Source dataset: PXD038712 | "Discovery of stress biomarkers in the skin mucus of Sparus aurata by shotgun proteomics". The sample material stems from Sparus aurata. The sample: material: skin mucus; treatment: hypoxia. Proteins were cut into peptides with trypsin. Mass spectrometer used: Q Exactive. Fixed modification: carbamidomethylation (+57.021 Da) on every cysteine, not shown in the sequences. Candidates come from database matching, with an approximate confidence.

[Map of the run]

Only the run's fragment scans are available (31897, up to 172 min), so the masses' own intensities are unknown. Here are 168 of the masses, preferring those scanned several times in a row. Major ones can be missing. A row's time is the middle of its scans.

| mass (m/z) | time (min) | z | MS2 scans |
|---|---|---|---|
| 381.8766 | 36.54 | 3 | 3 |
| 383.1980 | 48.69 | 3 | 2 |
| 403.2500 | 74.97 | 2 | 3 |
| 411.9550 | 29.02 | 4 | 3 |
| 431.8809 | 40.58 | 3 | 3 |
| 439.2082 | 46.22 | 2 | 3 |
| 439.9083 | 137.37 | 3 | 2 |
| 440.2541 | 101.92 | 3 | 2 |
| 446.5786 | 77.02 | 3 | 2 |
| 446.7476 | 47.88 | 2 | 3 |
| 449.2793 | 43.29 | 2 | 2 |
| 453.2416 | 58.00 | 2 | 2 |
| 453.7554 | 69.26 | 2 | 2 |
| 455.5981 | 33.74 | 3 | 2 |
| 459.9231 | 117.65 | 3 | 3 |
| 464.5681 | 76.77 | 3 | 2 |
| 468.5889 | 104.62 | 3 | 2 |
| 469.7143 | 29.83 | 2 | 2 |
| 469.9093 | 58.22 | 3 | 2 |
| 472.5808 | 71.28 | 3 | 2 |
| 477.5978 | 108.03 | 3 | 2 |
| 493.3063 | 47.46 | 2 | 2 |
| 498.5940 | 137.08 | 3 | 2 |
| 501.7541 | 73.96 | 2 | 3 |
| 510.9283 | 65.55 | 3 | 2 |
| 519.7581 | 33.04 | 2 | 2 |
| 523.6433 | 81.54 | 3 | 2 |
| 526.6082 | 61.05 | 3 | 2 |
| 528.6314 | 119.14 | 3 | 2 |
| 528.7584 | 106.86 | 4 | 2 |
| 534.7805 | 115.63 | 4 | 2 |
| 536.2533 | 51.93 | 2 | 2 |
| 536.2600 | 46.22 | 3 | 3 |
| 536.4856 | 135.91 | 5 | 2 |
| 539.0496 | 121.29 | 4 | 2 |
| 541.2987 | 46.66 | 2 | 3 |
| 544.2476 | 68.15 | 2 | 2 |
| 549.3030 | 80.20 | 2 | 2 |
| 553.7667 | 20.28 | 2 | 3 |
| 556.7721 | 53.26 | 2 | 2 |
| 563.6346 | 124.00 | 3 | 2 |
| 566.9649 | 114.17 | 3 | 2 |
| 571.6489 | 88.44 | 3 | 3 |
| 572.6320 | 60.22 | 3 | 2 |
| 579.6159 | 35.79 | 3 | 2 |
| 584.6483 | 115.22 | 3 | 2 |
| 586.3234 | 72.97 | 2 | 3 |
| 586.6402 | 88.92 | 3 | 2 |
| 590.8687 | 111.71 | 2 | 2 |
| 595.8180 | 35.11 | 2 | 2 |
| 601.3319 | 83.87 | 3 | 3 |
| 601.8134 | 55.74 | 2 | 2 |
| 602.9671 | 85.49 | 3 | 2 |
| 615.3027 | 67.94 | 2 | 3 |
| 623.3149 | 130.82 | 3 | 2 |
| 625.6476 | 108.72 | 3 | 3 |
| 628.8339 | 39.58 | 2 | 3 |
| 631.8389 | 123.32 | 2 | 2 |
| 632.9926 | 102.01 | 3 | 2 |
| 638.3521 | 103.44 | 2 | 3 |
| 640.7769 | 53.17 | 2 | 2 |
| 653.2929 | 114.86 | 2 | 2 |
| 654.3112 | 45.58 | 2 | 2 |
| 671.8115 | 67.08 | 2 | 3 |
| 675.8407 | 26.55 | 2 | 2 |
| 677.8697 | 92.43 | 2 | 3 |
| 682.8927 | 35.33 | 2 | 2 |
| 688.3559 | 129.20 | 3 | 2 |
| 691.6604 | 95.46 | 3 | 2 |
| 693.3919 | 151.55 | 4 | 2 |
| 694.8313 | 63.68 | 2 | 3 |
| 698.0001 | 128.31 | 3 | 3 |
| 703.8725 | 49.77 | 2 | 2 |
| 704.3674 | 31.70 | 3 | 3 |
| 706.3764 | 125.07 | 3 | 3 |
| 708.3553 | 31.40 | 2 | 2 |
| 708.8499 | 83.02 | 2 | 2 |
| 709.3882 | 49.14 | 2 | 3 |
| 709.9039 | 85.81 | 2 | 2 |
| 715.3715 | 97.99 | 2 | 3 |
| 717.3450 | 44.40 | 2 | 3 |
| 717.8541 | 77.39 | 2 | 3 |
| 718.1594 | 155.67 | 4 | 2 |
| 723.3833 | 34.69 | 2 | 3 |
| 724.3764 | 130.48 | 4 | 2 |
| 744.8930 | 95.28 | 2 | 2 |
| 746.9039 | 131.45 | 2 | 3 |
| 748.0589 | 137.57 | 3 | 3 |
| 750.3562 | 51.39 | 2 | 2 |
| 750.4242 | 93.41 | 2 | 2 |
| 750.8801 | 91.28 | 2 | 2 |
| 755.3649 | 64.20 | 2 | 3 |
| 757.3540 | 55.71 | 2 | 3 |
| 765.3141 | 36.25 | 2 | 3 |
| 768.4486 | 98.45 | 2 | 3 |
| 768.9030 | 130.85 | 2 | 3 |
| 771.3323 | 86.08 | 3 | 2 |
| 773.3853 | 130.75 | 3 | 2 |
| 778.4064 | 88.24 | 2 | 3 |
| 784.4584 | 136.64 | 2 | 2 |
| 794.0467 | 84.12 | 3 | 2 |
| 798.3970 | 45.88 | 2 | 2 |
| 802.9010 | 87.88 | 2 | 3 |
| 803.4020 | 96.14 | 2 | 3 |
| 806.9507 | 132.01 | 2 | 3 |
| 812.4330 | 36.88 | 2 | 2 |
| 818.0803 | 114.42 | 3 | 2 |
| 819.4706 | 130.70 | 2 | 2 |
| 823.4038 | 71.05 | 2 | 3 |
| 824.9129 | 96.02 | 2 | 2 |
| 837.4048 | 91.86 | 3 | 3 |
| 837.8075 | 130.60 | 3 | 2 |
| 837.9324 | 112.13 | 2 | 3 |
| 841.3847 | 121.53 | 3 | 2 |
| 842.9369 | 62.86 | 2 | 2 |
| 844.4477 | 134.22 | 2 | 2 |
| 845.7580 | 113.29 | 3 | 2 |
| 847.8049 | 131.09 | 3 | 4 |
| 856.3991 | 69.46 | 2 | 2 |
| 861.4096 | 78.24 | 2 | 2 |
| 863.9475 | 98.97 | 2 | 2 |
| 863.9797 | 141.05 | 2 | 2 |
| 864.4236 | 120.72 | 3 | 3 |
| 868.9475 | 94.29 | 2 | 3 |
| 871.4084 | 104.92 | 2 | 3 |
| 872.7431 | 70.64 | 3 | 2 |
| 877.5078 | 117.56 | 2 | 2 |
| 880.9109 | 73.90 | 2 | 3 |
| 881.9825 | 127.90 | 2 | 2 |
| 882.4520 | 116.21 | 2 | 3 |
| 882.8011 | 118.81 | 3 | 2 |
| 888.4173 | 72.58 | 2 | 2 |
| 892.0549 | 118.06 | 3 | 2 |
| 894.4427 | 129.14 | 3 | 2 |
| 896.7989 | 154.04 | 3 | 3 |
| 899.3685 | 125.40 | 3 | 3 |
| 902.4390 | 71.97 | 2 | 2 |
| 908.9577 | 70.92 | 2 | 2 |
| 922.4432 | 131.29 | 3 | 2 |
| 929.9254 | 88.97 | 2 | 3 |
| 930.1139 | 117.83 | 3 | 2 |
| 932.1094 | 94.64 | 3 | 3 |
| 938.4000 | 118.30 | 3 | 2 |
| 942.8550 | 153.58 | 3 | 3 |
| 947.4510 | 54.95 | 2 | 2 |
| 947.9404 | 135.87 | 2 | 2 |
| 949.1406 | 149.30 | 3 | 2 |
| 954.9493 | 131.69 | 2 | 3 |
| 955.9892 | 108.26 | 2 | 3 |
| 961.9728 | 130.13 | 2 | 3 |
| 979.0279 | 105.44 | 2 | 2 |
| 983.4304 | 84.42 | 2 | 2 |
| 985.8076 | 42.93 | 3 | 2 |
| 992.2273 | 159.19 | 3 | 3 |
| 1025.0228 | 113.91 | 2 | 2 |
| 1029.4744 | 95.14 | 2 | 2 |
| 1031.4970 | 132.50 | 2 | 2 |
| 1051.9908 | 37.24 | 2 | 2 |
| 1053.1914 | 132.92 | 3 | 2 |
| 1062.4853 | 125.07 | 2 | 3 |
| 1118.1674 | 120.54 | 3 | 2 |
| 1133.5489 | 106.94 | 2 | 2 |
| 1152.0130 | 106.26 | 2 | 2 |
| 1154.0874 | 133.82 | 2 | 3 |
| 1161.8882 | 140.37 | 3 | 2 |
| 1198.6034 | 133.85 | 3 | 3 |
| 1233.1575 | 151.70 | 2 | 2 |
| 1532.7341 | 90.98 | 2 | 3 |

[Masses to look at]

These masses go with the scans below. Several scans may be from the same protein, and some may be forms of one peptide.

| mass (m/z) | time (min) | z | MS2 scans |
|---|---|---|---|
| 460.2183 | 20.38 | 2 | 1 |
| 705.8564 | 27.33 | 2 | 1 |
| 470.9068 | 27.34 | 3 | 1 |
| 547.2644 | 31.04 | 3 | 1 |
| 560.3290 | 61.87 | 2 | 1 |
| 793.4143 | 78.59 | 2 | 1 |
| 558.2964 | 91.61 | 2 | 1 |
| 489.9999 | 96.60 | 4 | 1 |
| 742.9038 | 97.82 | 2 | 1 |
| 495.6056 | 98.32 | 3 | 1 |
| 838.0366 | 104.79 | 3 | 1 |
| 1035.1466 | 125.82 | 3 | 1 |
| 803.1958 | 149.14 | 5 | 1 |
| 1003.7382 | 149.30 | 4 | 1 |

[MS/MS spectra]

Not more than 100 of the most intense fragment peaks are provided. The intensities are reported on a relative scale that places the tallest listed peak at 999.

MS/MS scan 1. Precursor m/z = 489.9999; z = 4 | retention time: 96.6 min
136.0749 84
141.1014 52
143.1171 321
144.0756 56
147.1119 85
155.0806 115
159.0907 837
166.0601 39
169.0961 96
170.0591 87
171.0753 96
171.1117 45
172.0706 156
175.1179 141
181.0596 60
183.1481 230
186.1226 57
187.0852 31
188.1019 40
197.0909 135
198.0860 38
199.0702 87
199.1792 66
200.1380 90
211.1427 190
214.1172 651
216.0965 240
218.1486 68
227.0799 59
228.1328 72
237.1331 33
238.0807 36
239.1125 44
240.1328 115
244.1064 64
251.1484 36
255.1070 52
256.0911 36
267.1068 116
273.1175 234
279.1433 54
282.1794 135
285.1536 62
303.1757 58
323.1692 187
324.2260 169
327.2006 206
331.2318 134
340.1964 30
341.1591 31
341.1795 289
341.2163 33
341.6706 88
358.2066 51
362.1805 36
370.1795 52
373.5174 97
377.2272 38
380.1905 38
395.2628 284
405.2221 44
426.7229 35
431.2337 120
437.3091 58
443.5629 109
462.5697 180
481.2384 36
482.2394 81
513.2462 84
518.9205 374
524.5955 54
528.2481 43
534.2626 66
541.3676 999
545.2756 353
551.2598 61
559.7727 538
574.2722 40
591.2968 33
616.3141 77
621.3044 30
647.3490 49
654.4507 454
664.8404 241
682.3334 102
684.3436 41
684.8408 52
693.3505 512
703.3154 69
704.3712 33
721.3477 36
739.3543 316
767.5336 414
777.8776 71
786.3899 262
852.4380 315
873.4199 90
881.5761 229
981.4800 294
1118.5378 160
Matched peaks:
| m/z | ion |
|---|---|
| 159.0907 | immonium W |
| 559.7727 | y9++ |
| 693.3505 | y12++ |
| 545.2756 | y4 |
| 143.1171 | int GI-CO |
| 739.3543 | y6 |
| 852.4380 | y7 |
| 981.4800 | y8 |
| 786.3899 | y13++ |
| 664.8404 | y11++ |
| 216.0965 | b2 |
| 273.1175 | b3 |
| 183.1481 | int PI-CO |
| 211.1427 | int PI |
| 462.5697 | y12+++ |
| 1118.5378 | y9 |
| 172.0706 | int NG |
| 175.1179 | y1 |
| 431.2337 | y3 |
| 267.1068 | int HE |
| 155.0806 | int GP |
| 443.5629 | y11+++ |
| 682.3334 | y5 |
| 373.5174 | y9+++ |
| 341.6706 | y5++ |
| 199.0702 | b2-NH3 |
| 482.2394 | y8-H2O++ |
| 616.3141 | y10++ |
| 777.8776 | y13-NH3++ |
| 244.1064 | int WG |
| 285.1536 | int NGI |
| 551.2598 | y9-NH3++ |
| 303.1757 | y2 |
| 144.0756 | int NG-CO |
| 524.5955 | y13+++ |
| 684.8408 | y12-NH3++ |
| 370.1795 | y6++ |
| 255.1070 | b3-H2O |
| 647.3490 | int PIHELG |
| 171.1117 | int GI |
| 405.2221 | int GPIH |
| 239.1125 | int HE-CO |
| 528.2481 | y4-NH3 |
| 684.3436 | y12-H2O++ |
| 188.1019 | a2 |
| 380.1905 | int IHE |
| 198.0860 | b2-H2O |
| 251.1484 | int IH |
| 256.0911 | b3-NH3 |
| 362.1805 | int IHE-H2O |
| 426.7229 | y7++ |
| 341.1591 | int WGP |
Peptide call: TNGIWGPIHELGHNQQR, probability 99%
Source protein: Si:ch211-210b2.2 (LOC115569421, A0A671THX7)

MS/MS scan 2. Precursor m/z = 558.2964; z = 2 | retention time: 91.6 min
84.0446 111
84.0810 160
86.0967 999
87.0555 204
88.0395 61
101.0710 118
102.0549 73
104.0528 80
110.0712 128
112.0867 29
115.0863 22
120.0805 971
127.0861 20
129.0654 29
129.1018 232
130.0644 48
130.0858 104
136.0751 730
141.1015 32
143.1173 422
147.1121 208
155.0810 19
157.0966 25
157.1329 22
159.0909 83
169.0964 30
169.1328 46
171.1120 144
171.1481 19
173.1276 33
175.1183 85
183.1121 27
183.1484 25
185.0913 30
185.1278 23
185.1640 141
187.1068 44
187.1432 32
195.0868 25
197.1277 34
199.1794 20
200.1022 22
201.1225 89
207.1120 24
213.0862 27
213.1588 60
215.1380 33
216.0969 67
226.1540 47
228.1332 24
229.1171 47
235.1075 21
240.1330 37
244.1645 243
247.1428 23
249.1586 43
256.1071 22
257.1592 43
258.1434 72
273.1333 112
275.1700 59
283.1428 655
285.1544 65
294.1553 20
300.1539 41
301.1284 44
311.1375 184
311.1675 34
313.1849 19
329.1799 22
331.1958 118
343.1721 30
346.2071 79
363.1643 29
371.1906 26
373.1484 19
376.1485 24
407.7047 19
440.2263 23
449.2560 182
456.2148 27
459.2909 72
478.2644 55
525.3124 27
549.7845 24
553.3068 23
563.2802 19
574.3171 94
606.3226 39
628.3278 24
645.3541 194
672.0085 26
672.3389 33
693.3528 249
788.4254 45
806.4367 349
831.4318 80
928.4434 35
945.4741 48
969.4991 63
Matched peaks:
| m/z | ion |
|---|---|
| 86.0967 | immonium L/I |
| 143.1173 | a2 |
| 129.1018 | y1-H2O |
| 147.1121 | y1 |
| 87.0555 | immonium N |
| 645.3541 | y6 |
| 84.0810 | immonium K-NH3 |
| 171.1120 | b2 |
| 101.0710 | immonium Q |
| 84.0446 | immonium Q-NH3 |
| 130.0858 | y1-NH3 |
| 574.3171 | y5 |
| 159.0909 | immonium W |
| 831.4318 | y7 |
| 346.2071 | y3 |
| 258.1434 | y2-NH3 |
| 459.2909 | y4 |
| 285.1544 | b3 |
| 88.0395 | immonium D |
| 275.1700 | y2 |
| 945.4741 | y8 |
| 257.1592 | a3 |
| 300.1539 | int ADL |
| 928.4434 | y8-NH3 |
| 371.1906 | int ADLA |
| 628.3278 | y6-NH3 |
| 549.7845 | prec-NH3++ |
| 329.1799 | y3-NH3 |
| 373.1484 | int WAD |
| 407.7047 | y7-NH3++ |
| 313.1849 | int LAQ |
Peptide call: GLNWADLAQK, probability 99%
Source protein: Ribosomal protein S6 kinase (RPS6KA4, A0A671U4D1)
Probable second peptide in the scan: FYLSQFSPK, charge 2, m/z 558.79; its peaks: y2 244.1645, b2 311.1375, y3 331.1958, y4 478.2644, y5 606.3226, y6 693.3528, y7 806.4367, y8 969.4991

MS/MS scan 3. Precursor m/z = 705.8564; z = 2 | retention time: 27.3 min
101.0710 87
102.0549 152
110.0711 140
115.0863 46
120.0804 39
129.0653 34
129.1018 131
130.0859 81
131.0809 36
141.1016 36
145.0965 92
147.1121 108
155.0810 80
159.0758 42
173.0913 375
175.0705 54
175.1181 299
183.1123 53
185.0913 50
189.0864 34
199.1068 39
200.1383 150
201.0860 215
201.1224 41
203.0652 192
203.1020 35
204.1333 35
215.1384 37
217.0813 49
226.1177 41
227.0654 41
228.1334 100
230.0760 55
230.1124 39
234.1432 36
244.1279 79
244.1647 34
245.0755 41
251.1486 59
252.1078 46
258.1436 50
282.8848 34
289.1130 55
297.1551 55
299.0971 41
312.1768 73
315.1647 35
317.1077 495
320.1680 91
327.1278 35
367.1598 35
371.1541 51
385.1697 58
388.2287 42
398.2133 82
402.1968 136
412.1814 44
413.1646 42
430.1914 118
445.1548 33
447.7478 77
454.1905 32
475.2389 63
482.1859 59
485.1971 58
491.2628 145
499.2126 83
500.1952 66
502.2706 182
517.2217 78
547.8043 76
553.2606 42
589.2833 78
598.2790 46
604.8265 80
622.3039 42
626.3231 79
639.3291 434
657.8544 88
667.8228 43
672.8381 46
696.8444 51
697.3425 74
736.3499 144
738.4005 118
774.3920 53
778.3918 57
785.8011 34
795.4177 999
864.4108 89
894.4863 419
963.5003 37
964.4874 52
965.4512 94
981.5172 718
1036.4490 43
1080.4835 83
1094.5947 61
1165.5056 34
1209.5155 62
Matched peaks:
| m/z | ion |
|---|---|
| 795.4177 | y7 |
| 981.5172 | y9 |
| 317.1077 | b3 |
| 639.3291 | y5 |
| 894.4863 | y8 |
| 175.1181 | y1 |
| 203.0652 | b2 |
| 502.2706 | y4 |
| 200.1383 | int NL-CO |
| 491.2628 | y9++ |
| 110.0711 | immonium H |
| 402.1968 | a4 |
| 738.4005 | y6 |
| 430.1914 | b4 |
| 228.1334 | int NL |
| 499.2126 | b5-H2O |
| 398.2133 | y7++ |
| 604.8265 | y11++ |
| 244.1279 | int SVG |
| 517.2217 | b5 |
| 447.7478 | y8++ |
| 547.8043 | y10++ |
| 697.3425 | prec-NH3++ |
| 500.1952 | b5-NH3 |
| 1094.5947 | y10 |
| 778.3918 | y7-NH3 |
| 230.0760 | int DN |
| 297.1551 | int NLS-H2O |
| 289.1130 | a3 |
| 175.0705 | a2 |
| 183.1123 | int LS-H2O |
| 964.4874 | y9-NH3 |
| 696.8444 | prec-H2O++ |
| 252.1078 | int HN |
| 598.2790 | b6-H2O |
| 412.1814 | b4-H2O |
| 622.3039 | y5-NH3 |
| 388.2287 | y3 |
| 413.1646 | b4-NH3 |
| 226.1177 | int SVG-H2O |
| 299.0971 | b3-H2O |
| 201.1224 | int LS |
| 963.5003 | y9-H2O |
| 315.1647 | int NLS |
Peptide call: SDNLSVGVHNNVR, probability 99%
Source protein: Si:ch211-210b2.2 (LOC115569421, A0A671THX7)

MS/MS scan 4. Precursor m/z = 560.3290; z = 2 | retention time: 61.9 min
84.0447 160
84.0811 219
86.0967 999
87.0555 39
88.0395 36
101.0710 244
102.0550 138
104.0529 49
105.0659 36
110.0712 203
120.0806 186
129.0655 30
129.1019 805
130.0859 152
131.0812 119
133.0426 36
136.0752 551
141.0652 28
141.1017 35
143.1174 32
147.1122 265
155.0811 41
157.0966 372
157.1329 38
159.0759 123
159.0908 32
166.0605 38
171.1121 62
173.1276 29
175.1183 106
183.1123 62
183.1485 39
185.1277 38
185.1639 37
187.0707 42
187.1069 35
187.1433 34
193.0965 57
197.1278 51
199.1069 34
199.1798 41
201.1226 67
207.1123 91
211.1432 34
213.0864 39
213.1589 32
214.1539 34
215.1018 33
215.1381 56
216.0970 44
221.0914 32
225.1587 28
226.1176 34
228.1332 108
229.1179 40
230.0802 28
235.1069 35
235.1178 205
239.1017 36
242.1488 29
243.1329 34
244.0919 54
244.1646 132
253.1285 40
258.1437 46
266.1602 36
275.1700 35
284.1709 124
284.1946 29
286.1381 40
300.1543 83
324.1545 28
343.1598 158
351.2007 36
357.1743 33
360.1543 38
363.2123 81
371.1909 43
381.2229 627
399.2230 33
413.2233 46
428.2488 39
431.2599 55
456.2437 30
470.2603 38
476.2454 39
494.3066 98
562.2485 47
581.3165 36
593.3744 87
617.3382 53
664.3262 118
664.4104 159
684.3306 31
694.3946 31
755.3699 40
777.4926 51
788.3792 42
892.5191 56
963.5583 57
Matched peaks:
| m/z | ion |
|---|---|
| 86.0967 | immonium L/I |
| 129.1019 | a2 |
| 381.2229 | y3 |
| 157.0966 | b2 |
| 147.1122 | y1 |
| 84.0811 | immonium K-NH3 |
| 235.1178 | int PH |
| 110.0712 | immonium H |
| 664.4104 | y6 |
| 343.1598 | b4 |
| 130.0859 | y1-NH3 |
| 284.1709 | y2 |
| 159.0759 | int AD-CO |
| 228.1332 | b3 |
| 494.3066 | y4 |
| 593.3744 | y5 |
| 300.1543 | int ADL |
| 363.2123 | y3-H2O |
| 201.1226 | int DL-CO |
| 171.1121 | int VA |
| 963.5583 | y9 |
| 892.5191 | y8 |
| 777.4926 | y7 |
| 371.1909 | int ADLA |
| 187.0707 | int AD |
| 229.1179 | int DL |
| 286.1381 | int VAD |
| 428.2488 | a5 |
| 183.1485 | int IP-CO |
| 157.1329 | int LA-CO |
| 185.1277 | int LA |
| 185.1639 | int VI-CO |
| 266.1602 | y2-H2O |
| 88.0395 | immonium D |
| 211.1432 | int IP |
| 399.2230 | int VADL |
| 143.1174 | int VA-CO |
| 213.1589 | int VI |
| 456.2437 | b5 |
| 284.1946 | int LAV |
Peptide call: GVADLAVIPHK, probability 99%
Source protein: Si:ch211-210b2.2 (LOC115569421, A0A671THX7)

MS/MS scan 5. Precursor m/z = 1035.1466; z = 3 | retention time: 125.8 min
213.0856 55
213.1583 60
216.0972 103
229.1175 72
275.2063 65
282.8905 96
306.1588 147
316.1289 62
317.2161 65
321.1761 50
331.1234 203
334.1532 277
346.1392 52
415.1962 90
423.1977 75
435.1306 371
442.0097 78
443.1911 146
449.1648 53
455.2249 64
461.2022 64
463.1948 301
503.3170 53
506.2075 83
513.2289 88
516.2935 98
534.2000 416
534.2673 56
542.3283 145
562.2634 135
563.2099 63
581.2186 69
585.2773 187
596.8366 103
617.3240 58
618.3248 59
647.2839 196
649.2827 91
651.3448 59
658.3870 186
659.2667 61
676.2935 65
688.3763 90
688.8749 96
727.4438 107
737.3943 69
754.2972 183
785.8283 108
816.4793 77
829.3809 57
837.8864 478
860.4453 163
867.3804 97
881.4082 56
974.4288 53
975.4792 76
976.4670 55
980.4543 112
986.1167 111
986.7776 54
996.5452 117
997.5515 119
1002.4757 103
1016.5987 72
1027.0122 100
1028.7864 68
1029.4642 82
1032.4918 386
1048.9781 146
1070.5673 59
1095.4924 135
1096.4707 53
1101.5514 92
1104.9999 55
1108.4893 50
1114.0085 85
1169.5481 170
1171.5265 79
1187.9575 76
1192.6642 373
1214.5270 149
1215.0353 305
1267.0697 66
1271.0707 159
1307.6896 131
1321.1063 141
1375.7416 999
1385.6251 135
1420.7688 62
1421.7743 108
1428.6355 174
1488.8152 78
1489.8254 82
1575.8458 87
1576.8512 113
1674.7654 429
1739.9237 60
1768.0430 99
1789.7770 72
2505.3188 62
Matched peaks: -
Peptide call: none found

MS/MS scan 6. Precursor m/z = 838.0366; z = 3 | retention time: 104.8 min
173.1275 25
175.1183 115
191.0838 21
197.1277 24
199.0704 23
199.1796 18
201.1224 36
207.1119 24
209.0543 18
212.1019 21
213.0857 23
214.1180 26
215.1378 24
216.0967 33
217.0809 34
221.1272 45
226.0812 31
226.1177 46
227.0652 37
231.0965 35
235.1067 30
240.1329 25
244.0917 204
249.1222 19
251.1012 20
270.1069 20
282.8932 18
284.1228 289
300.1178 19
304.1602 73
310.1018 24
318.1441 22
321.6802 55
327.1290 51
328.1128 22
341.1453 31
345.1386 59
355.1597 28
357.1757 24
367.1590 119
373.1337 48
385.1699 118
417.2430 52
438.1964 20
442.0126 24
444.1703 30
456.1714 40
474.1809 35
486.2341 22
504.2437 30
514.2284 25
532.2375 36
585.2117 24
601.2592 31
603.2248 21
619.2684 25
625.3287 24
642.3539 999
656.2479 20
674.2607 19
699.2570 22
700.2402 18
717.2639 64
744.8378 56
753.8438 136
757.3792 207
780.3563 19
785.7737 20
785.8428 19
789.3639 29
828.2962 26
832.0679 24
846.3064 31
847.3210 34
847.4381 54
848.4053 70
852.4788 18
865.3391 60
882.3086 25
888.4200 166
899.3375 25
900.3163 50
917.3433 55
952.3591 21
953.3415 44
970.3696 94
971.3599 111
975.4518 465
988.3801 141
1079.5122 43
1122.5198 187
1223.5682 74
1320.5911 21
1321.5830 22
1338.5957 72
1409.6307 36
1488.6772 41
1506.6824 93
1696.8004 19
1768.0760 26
Matched peaks: -
Peptide call: none found

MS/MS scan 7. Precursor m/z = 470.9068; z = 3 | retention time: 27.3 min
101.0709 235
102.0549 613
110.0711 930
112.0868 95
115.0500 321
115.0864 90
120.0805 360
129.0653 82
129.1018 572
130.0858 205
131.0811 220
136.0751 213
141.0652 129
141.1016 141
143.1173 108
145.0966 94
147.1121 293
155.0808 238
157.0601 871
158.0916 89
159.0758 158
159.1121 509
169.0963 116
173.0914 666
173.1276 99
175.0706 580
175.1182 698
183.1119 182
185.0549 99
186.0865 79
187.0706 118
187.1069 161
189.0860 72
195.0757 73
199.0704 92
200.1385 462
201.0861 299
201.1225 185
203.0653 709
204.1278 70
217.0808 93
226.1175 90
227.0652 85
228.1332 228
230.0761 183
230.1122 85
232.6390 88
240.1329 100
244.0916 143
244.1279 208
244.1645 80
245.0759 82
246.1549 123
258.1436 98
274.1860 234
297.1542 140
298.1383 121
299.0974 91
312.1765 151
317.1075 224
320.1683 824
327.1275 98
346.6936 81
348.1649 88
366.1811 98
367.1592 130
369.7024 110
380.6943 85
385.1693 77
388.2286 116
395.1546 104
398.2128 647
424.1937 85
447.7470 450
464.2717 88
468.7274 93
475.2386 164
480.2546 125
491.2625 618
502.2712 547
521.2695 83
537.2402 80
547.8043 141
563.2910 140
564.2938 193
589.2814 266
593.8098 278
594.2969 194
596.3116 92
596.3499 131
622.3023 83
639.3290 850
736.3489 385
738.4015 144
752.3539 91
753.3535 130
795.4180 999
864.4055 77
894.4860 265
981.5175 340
Same neutral mass as scan 3, in a different charge state and at about the same time. Shared peaks include that scan's y6, y7, y7++, y8, y8++, y9, y9++ and y10++.
Matched peaks:
| m/z | ion |
|---|---|
| 795.4180 | y7 |
| 110.0711 | immonium H |
| 639.3290 | y5 |
| 320.1683 | y5++ |
| 203.0653 | b2 |
| 175.1182 | y1 |
| 398.2128 | y7++ |
| 491.2625 | y9++ |
| 175.0706 | a2 |
| 502.2712 | y4 |
| 159.1121 | int SV-CO |
| 200.1385 | int NL-CO |
| 447.7470 | y8++ |
| 981.5175 | y9 |
| 894.4860 | y8 |
| 274.1860 | y2 |
| 228.1332 | int NL |
| 317.1075 | b3 |
| 244.1279 | int SVG |
| 201.1225 | int LS |
| 230.0761 | int DN |
| 183.1119 | int LS-H2O |
| 187.1069 | int SV |
| 738.4015 | y6 |
| 547.8043 | y10++ |
| 169.0963 | int SV-H2O |
| 388.2286 | y3 |
| 369.7024 | y6++ |
| 185.0549 | b2-H2O |
| 173.1276 | int LS-CO |
| 112.0868 | immonium R-NH3 |
| 596.3116 | y11-NH3++ |
| 299.0974 | b3-H2O |
| 226.1175 | int SVG-H2O |
| 158.0916 | y1-NH3 |
| 622.3023 | y5-NH3 |
Peptide call: SDNLSVGVHNNVR, probability 99%
Source protein: Si:ch211-210b2.2 (LOC115569421, A0A671THX7)

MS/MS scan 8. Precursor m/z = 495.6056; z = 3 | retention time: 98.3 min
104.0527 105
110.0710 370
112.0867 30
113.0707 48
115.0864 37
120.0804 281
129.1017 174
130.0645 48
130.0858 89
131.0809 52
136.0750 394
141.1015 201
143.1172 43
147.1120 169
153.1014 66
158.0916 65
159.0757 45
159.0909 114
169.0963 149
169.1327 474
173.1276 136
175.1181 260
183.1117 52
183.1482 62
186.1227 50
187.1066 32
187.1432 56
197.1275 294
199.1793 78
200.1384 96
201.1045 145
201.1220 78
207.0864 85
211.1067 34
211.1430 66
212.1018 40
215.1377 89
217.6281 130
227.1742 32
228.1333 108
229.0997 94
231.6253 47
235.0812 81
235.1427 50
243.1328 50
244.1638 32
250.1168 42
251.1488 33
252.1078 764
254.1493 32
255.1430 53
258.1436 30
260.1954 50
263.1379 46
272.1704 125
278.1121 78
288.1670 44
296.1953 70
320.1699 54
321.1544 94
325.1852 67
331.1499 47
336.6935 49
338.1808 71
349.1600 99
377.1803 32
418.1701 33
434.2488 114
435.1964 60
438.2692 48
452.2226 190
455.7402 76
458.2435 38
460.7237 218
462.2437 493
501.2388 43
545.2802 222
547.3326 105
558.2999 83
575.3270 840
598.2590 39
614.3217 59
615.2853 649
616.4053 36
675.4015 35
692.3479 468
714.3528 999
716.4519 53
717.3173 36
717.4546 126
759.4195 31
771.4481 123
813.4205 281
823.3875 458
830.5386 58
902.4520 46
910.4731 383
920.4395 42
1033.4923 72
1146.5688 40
Matched peaks:
| m/z | ion |
|---|---|
| 714.3528 | y5 |
| 575.3270 | b5 |
| 252.1078 | b2 |
| 615.2853 | y4 |
| 462.2437 | b4 |
| 169.1327 | int PV-CO |
| 136.0750 | immonium Y |
| 910.4731 | y7 |
| 110.0710 | immonium H |
| 197.1275 | int PV |
| 813.4205 | y6 |
| 175.1181 | y1 |
| 452.2226 | y3 |
| 771.4481 | b7 |
| 434.2488 | a4 |
| 547.3326 | a5 |
| 349.1600 | b3 |
| 321.1544 | y2-NH3 |
| 558.2999 | b5-NH3 |
| 235.0812 | b2-NH3 |
| 278.1121 | int YN |
| 199.1793 | int LL-CO |
| 455.7402 | y7++ |
| 338.1808 | y2 |
| 296.1953 | int PVV |
| 325.1852 | int NPL |
| 211.1430 | int PL |
| 158.0916 | y1-NH3 |
| 183.1482 | int PL-CO |
| 435.1964 | y3-NH3 |
| 320.1699 | y2-H2O |
| 235.1427 | int VY-CO |
| 336.6935 | b6++ |
| 438.2692 | int NPLL |
| 231.6253 | b4++ |
| 331.1499 | b3-H2O |
| 263.1379 | int VY |
| 288.1670 | b5++ |
| 250.1168 | int YN-CO |
| 212.1018 | int NP |
| 598.2590 | y4-NH3 |
| 227.1742 | int LL |
| 377.1803 | int VYN |
| 112.0867 | immonium R-NH3 |
Peptide call: HNPLLPVVYNYR, probability 99%
Source protein: Si:ch211-210b2.2 (LOC115569421, A0A671THX7)
Probable second peptide in the scan: APMFSWPR, charge 2, m/z 496.24; its peaks: b2 169.0963, y2 272.1704, y4 545.2802, y5 692.3479, y6 823.3875, y7 920.4395

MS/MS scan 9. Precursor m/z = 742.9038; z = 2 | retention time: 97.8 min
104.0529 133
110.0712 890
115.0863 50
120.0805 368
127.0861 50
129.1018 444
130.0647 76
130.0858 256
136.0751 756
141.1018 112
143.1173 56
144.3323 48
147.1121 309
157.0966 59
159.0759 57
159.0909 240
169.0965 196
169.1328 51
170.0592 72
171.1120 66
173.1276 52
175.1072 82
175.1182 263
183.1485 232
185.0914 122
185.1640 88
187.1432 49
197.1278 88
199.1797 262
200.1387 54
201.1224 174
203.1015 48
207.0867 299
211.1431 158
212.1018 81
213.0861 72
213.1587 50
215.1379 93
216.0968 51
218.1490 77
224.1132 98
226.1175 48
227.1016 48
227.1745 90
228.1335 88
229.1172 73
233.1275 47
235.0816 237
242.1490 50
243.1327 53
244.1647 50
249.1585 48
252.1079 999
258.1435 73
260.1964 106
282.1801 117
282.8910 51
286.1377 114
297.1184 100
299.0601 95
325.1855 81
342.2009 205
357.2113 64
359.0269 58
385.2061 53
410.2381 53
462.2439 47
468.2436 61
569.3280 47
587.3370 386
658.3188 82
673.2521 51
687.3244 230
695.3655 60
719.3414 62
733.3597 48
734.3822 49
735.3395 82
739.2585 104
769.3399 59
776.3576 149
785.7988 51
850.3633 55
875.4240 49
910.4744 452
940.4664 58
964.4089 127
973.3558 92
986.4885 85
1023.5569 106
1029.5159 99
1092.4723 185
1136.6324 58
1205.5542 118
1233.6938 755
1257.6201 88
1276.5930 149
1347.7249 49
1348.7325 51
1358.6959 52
Same neutral mass as scan 8, in a different charge state. Recurring here: that scan's b2, b4, y1 and y7.
Matched peaks:
| m/z | ion |
|---|---|
| 252.1079 | b2 |
| 110.0712 | immonium H |
| 136.0751 | immonium Y |
| 1233.6938 | y10 |
| 910.4744 | y7 |
| 175.1182 | y1 |
| 235.0816 | b2-NH3 |
| 1023.5569 | y8 |
| 224.1132 | a2 |
| 325.1855 | int NPL |
| 1136.6324 | y9 |
| 1348.7325 | y11 iso1 |
| 1347.7249 | y11 |
| 734.3822 | prec-NH3++ |
| 462.2439 | b4 |
Peptide call: HNPLLPVVYNYR, probability 99%
Source protein: Si:ch211-210b2.2 (LOC115569421, A0A671THX7)

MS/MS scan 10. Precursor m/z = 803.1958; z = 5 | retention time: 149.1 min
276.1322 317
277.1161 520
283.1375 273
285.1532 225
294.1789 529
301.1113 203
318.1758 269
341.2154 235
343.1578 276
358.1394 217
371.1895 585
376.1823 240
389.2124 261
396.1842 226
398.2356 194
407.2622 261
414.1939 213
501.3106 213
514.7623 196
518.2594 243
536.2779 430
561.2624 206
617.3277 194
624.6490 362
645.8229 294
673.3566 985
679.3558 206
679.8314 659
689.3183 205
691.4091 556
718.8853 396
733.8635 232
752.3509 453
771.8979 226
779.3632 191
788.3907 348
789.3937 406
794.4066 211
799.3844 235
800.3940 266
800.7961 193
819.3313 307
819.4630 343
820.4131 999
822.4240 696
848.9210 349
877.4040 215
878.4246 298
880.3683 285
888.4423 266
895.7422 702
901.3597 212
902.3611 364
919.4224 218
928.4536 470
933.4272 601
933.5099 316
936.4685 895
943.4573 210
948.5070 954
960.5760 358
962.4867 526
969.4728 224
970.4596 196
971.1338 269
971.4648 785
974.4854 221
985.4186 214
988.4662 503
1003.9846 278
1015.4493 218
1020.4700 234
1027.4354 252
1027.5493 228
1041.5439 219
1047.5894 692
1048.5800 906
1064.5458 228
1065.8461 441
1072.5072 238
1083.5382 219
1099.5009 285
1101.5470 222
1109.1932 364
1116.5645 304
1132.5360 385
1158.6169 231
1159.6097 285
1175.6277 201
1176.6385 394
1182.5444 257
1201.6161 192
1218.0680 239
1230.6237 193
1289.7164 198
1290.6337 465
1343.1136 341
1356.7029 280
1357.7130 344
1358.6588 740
Matched peaks:
| m/z | ion |
|---|---|
| 971.4648 | y26+++ iso1 |
| 1358.6588 | y13 |
| 895.7422 | y24+++ |
| 679.8314 | y13++ |
| 933.4272 | y25+++ |
| 371.1895 | b3 |
| 962.4867 | y9 |
| 988.4662 | b10 |
| 752.3509 | y7 |
| 1065.8461 | y30+++ |
| 536.2779 | y5 |
| 1132.5360 | y32+++ |
| 1343.1136 | y24++ |
| 276.1322 | int FAG |
| 283.1375 | int PGQ |
| 318.1758 | y3 |
| 971.1338 | y26+++ |
| 389.2124 | y4 |
| 518.2594 | b4 |
| 376.1823 | int EFV |
| 341.2154 | int GGLL |
| 799.3844 | b7-H2O |
| 1020.4700 | y18++ |
| 285.1532 | int GGGL |
| 1101.5470 | b11 |
| 1083.5382 | b11-H2O |
| 301.1113 | int EGGG |
| 970.4596 | b10-H2O |
| 617.3277 | b5 |
Peptide call: IQEFVAEGGGLLIGGHAWHWEQTHPGQNPLTDFAGNK, probability 90%
Source protein: Si:ch211-210b2.2 (LOC115569421, A0A671THX7)
Probable second peptide in the scan: LNDAFQVLSGALQVEQGNLLFK, charge 3, m/z 802.10; its peaks: y2 294.1789, b3 343.1578, y3 407.2622, b4 414.1939, b5 561.2624, b6 689.3183, y6 691.4091, b7 788.3907, y7 819.4630, y8 948.5070, b11 1116.5645, y10 1175.6277

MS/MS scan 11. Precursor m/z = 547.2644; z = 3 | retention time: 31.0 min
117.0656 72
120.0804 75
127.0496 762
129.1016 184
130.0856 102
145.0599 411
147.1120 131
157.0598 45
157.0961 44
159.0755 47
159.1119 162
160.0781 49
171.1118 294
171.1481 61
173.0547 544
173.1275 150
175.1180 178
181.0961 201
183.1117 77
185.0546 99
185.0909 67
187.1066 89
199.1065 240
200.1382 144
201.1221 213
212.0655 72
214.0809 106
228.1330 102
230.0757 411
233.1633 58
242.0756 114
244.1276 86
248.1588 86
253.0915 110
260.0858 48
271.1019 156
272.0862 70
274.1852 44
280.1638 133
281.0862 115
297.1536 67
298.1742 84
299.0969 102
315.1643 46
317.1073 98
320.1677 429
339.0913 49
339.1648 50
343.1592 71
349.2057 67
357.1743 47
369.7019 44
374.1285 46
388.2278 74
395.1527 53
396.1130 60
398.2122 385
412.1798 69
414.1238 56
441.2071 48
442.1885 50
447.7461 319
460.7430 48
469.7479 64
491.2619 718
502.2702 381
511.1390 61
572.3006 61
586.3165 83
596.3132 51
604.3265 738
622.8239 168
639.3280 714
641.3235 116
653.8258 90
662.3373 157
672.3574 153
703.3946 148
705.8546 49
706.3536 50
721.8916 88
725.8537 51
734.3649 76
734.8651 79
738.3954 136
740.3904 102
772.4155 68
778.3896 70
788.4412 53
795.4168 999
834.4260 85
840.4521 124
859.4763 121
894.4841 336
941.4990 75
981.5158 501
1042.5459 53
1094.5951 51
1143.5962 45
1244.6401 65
Against scan 7, this peptide measures about 229.07 Da heavier. Recurring here: scan 7's y6, y6++, y7, y7++, y8, y8++, y9 and y9++. Shifted by that mass, divided by the ion's charge: scan 7's y10++ to 662.3373 (y12++ here).
Matched peaks:
| m/z | ion |
|---|---|
| 795.4168 | y7 |
| 491.2619 | y9++ |
| 639.3280 | y5 |
| 173.0547 | b2 |
| 981.5158 | y9 |
| 320.1677 | y5++ |
| 145.0599 | a2 |
| 230.0757 | b3 |
| 398.2122 | y7++ |
| 502.2702 | y4 |
| 894.4841 | y8 |
| 447.7461 | y8++ |
| 201.1221 | int LS |
| 129.1016 | int VG-CO |
| 175.1180 | y1 |
| 159.1119 | int SV-CO |
| 662.3373 | y12++ |
| 173.1275 | int LS-CO |
| 200.1382 | int NL-CO |
| 738.3954 | y6 |
| 242.0756 | int DGS-H2O |
| 228.1330 | int NL |
| 299.0969 | b4-H2O |
| 317.1073 | b4 |
| 653.8258 | y12-NH3++ |
| 187.1066 | int SV |
| 244.1276 | int SVG |
| 734.8651 | y14++ iso1 |
| 183.1117 | int LS-H2O |
| 734.3649 | y14++ |
| 388.2278 | y3 |
| 212.0655 | b3-H2O |
| 343.1592 | int DNL |
| 778.3896 | y7-NH3 |
| 297.1536 | int NLS-H2O |
| 414.1238 | b5-H2O |
| 1094.5951 | y10 |
| 725.8537 | y14-NH3++ |
| 596.3132 | y11-NH3++ |
| 706.3536 | y13++ iso1 |
| 705.8546 | y13++ |
| 260.0858 | int DGS |
| 374.1285 | int GSDN |
| 315.1643 | int NLS |
| 274.1852 | y2 |
| 369.7019 | y6++ |
| 157.0961 | int VG |
Peptide call: GDGSDNLSVGVHNNVR, probability 99%
Source protein: Si:ch211-210b2.2 (LOC115569421, A0A671THX7)

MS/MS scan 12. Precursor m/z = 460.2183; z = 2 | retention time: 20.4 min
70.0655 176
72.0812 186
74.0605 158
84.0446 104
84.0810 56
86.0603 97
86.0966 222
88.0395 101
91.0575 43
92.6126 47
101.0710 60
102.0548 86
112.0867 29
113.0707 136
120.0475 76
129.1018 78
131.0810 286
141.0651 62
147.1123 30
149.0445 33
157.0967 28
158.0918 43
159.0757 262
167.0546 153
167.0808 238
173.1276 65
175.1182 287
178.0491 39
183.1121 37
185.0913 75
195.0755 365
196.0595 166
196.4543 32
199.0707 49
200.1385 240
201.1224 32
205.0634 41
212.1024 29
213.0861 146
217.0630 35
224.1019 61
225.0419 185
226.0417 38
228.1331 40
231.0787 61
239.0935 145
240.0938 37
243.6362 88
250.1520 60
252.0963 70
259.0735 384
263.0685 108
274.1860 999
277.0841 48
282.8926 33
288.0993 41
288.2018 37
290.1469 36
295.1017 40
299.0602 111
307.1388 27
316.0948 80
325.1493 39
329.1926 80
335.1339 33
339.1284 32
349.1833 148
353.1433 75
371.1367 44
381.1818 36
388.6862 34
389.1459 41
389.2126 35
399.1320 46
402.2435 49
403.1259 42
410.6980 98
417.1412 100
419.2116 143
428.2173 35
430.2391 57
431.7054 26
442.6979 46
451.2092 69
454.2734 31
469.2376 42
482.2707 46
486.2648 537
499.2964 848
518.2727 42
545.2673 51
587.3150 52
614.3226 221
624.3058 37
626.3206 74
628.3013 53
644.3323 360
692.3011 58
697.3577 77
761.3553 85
Matched peaks:
| m/z | ion |
|---|---|
| 499.2964 | y4 |
| 175.1182 | y1 |
| 131.0810 | a2 |
| 159.0757 | b2 |
| 86.0966 | immonium L/I |
| 614.3226 | y5 |
| 70.0655 | immonium P |
| 74.0605 | immonium T |
| 349.1833 | y6-CH4SO++ |
| 88.0395 | immonium D |
| 761.3553 | y6 |
| 697.3577 | y6-CH4SO |
| 451.2092 | prec-H2O++ |
| 141.0651 | b2-H2O |
| 250.1520 | y4++ |
| 402.2435 | y3 |
| 482.2707 | y4-NH3 |
| 158.0918 | y1-NH3 |
| 403.1259 | b4-H2O |
| 288.0993 | b3-H2O |
| 288.2018 | y2 |
| 381.1818 | y6++ |
| 428.2173 | prec-CH4SO++ |
| 112.0867 | immonium R-NH3 |
| 431.7054 | y7++ |
Peptide call: GTM[Oxidation]DPNLR, probability 99%
Source protein: Importin 7 (IPO7, A0A671WA35)
Probable second peptide in the scan: EM[Oxidation]GTPDVR, charge 2, m/z 460.71; its peaks: y2 274.1860, b2 277.0841, y3 389.2126, y4 486.2648, y5 587.3150, y6 644.3323

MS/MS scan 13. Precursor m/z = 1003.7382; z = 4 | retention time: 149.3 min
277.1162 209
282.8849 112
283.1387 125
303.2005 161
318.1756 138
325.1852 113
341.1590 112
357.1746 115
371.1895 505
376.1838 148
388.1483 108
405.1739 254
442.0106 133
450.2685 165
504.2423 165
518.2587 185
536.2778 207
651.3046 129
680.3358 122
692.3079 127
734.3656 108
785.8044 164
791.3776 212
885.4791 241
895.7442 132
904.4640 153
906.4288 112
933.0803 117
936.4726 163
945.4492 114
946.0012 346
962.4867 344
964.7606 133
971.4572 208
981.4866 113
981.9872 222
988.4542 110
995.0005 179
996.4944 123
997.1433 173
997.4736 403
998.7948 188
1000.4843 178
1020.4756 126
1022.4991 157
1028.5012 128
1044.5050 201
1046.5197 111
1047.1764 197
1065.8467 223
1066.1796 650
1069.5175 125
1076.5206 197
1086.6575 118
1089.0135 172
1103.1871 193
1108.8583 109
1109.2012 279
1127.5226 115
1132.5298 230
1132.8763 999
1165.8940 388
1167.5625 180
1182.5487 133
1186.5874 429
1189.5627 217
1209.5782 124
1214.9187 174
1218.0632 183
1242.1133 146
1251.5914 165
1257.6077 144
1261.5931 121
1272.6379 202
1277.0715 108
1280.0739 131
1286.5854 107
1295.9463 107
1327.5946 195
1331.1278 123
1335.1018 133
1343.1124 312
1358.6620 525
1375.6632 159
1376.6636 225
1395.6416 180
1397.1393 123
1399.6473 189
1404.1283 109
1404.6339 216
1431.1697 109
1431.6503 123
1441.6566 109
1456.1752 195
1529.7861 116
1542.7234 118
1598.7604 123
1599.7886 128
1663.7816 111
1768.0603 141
The same neutral mass as scan 10, at another charge and at about the same time. The peaks in common include scan 10's y5, y9, y13, y18++, y24++, y24+++, y30+++ and y32+++.
Matched peaks:
| m/z | ion |
|---|---|
| 1066.1796 | y30+++ iso1 |
| 1358.6620 | y13 |
| 371.1895 | b3 |
| 1186.5874 | y11-H2O |
| 962.4867 | y9 |
| 1343.1124 | y24++ |
| 1109.2012 | y31+++ iso1 |
| 405.1739 | int QEF |
| 1132.5298 | y32+++ |
| 1065.8467 | y30+++ |
| 536.2778 | y5 |
| 1076.5206 | y10 |
| 1456.1752 | y26++ |
| 1399.6473 | y25++ |
| 518.2587 | b4 |
| 1089.0135 | y19++ |
| 504.2423 | int QEFV |
| 376.1838 | int EFV |
| 1257.6077 | y35+++ |
| 318.1756 | y3 |
| 895.7442 | y24+++ |
| 651.3046 | y6 |
| 1020.4756 | y18++ |
| 283.1387 | int PGQ |
| 1261.5931 | y12 |
| 357.1746 | int VAEG |
| 945.4492 | y9-NH3 |
| 325.1852 | int NPL |
| 988.4542 | b10 |
| 1108.8583 | y31+++ |
| 1277.0715 | y22-H2O++ |
Peptide call: IQEFVAEGGGLLIGGHAWHWEQTHPGQNPLTDFAGNK, probability 90%
Source protein: Si:ch211-210b2.2 (LOC115569421, A0A671THX7)

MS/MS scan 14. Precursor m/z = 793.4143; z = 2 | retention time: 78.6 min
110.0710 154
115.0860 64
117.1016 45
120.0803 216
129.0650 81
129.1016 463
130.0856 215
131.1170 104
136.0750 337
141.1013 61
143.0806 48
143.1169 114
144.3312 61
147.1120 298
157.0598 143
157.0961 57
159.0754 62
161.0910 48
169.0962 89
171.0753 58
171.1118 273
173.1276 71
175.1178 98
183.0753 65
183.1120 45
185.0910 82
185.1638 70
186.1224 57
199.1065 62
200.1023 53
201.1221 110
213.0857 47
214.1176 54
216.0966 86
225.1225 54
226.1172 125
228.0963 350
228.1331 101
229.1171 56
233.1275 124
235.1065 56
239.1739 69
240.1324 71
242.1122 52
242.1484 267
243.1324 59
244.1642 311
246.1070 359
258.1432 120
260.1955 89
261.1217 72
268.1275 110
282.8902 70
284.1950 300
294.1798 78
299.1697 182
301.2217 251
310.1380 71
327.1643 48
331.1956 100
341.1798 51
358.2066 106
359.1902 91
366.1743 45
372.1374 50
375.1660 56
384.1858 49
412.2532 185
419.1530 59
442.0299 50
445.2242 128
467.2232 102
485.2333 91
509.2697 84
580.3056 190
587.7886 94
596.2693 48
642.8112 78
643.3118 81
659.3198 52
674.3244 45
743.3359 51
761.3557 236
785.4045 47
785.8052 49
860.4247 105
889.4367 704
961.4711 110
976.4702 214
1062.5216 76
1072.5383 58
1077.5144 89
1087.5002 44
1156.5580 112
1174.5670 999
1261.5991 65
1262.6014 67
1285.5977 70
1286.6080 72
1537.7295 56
Matched peaks:
| m/z | ion |
|---|---|
| 1174.5670 | y11 |
| 889.4367 | y8 |
| 129.1016 | y1-H2O |
| 284.1950 | b3 |
| 147.1120 | y1 |
| 171.1118 | b2 |
| 120.0803 | immonium F |
| 130.0856 | y1-NH3 |
| 976.4702 | y9 |
| 580.3056 | y5 |
| 412.2532 | b4 |
| 299.1697 | int GLQ |
| 445.2242 | y8++ |
| 143.1169 | a2 |
| 1156.5580 | y11-H2O |
| 587.7886 | y11++ |
| 1077.5144 | y10 |
| 509.2697 | y4 |
| 643.3118 | y12-H2O++ iso1 |
| 294.1798 | y2 |
| 642.8112 | y12-H2O++ |
| 1286.6080 | y12-NH3 iso1 |
| 310.1380 | int PPD |
| 1285.5977 | y12-NH3 |
| 327.1643 | int QPT |
Peptide call: LGLQPTSPPDASQFK, probability 99%
Source protein: Hexosyltransferase (LOC115566602, A0A671TG02)

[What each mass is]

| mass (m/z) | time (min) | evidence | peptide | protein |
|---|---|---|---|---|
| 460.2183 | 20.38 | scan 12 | GTM[Oxidation]DPNLR | IPO7 |
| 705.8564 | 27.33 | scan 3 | SDNLSVGVHNNVR | Si:ch211-210b2.2 (A0A671THX7) |
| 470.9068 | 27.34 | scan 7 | SDNLSVGVHNNVR | Si:ch211-210b2.2 (A0A671THX7) |
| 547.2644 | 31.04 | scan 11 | GDGSDNLSVGVHNNVR | Si:ch211-210b2.2 (A0A671THX7) |
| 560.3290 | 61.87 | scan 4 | GVADLAVIPHK | Si:ch211-210b2.2 (A0A671THX7) |
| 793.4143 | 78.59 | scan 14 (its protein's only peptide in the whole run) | LGLQPTSPPDASQFK | Hexosyltransferase (A0A671TG02) (rests on one peptide) |
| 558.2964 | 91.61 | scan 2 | GLNWADLAQK | RPS6KA4 |
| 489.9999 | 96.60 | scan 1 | TNGIWGPIHELGHNQQR | Si:ch211-210b2.2 (A0A671THX7) |
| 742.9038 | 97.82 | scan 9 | HNPLLPVVYNYR | Si:ch211-210b2.2 (A0A671THX7) |
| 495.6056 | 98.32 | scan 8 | HNPLLPVVYNYR | Si:ch211-210b2.2 (A0A671THX7) |
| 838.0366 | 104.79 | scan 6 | not assigned | - |
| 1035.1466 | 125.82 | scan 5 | not assigned | - |
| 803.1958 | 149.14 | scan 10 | IQEFVAEGGGLLIGGHAWHWEQTHPGQNPLTDFAGNK | Si:ch211-210b2.2 (A0A671THX7) |
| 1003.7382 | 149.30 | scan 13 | IQEFVAEGGGLLIGGHAWHWEQTHPGQNPLTDFAGNK | Si:ch211-210b2.2 (A0A671THX7) |

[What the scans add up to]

- Scans 1, 3, 4, 7, 8, 9, 10, 11 and 13: 6 peptides of Si:ch211-210b2.2 (LOC115569421, A0A671THX7). These scans cover residues 90-105, 353-389, 526-537, 701-711 and 753-769 of its 918 residues.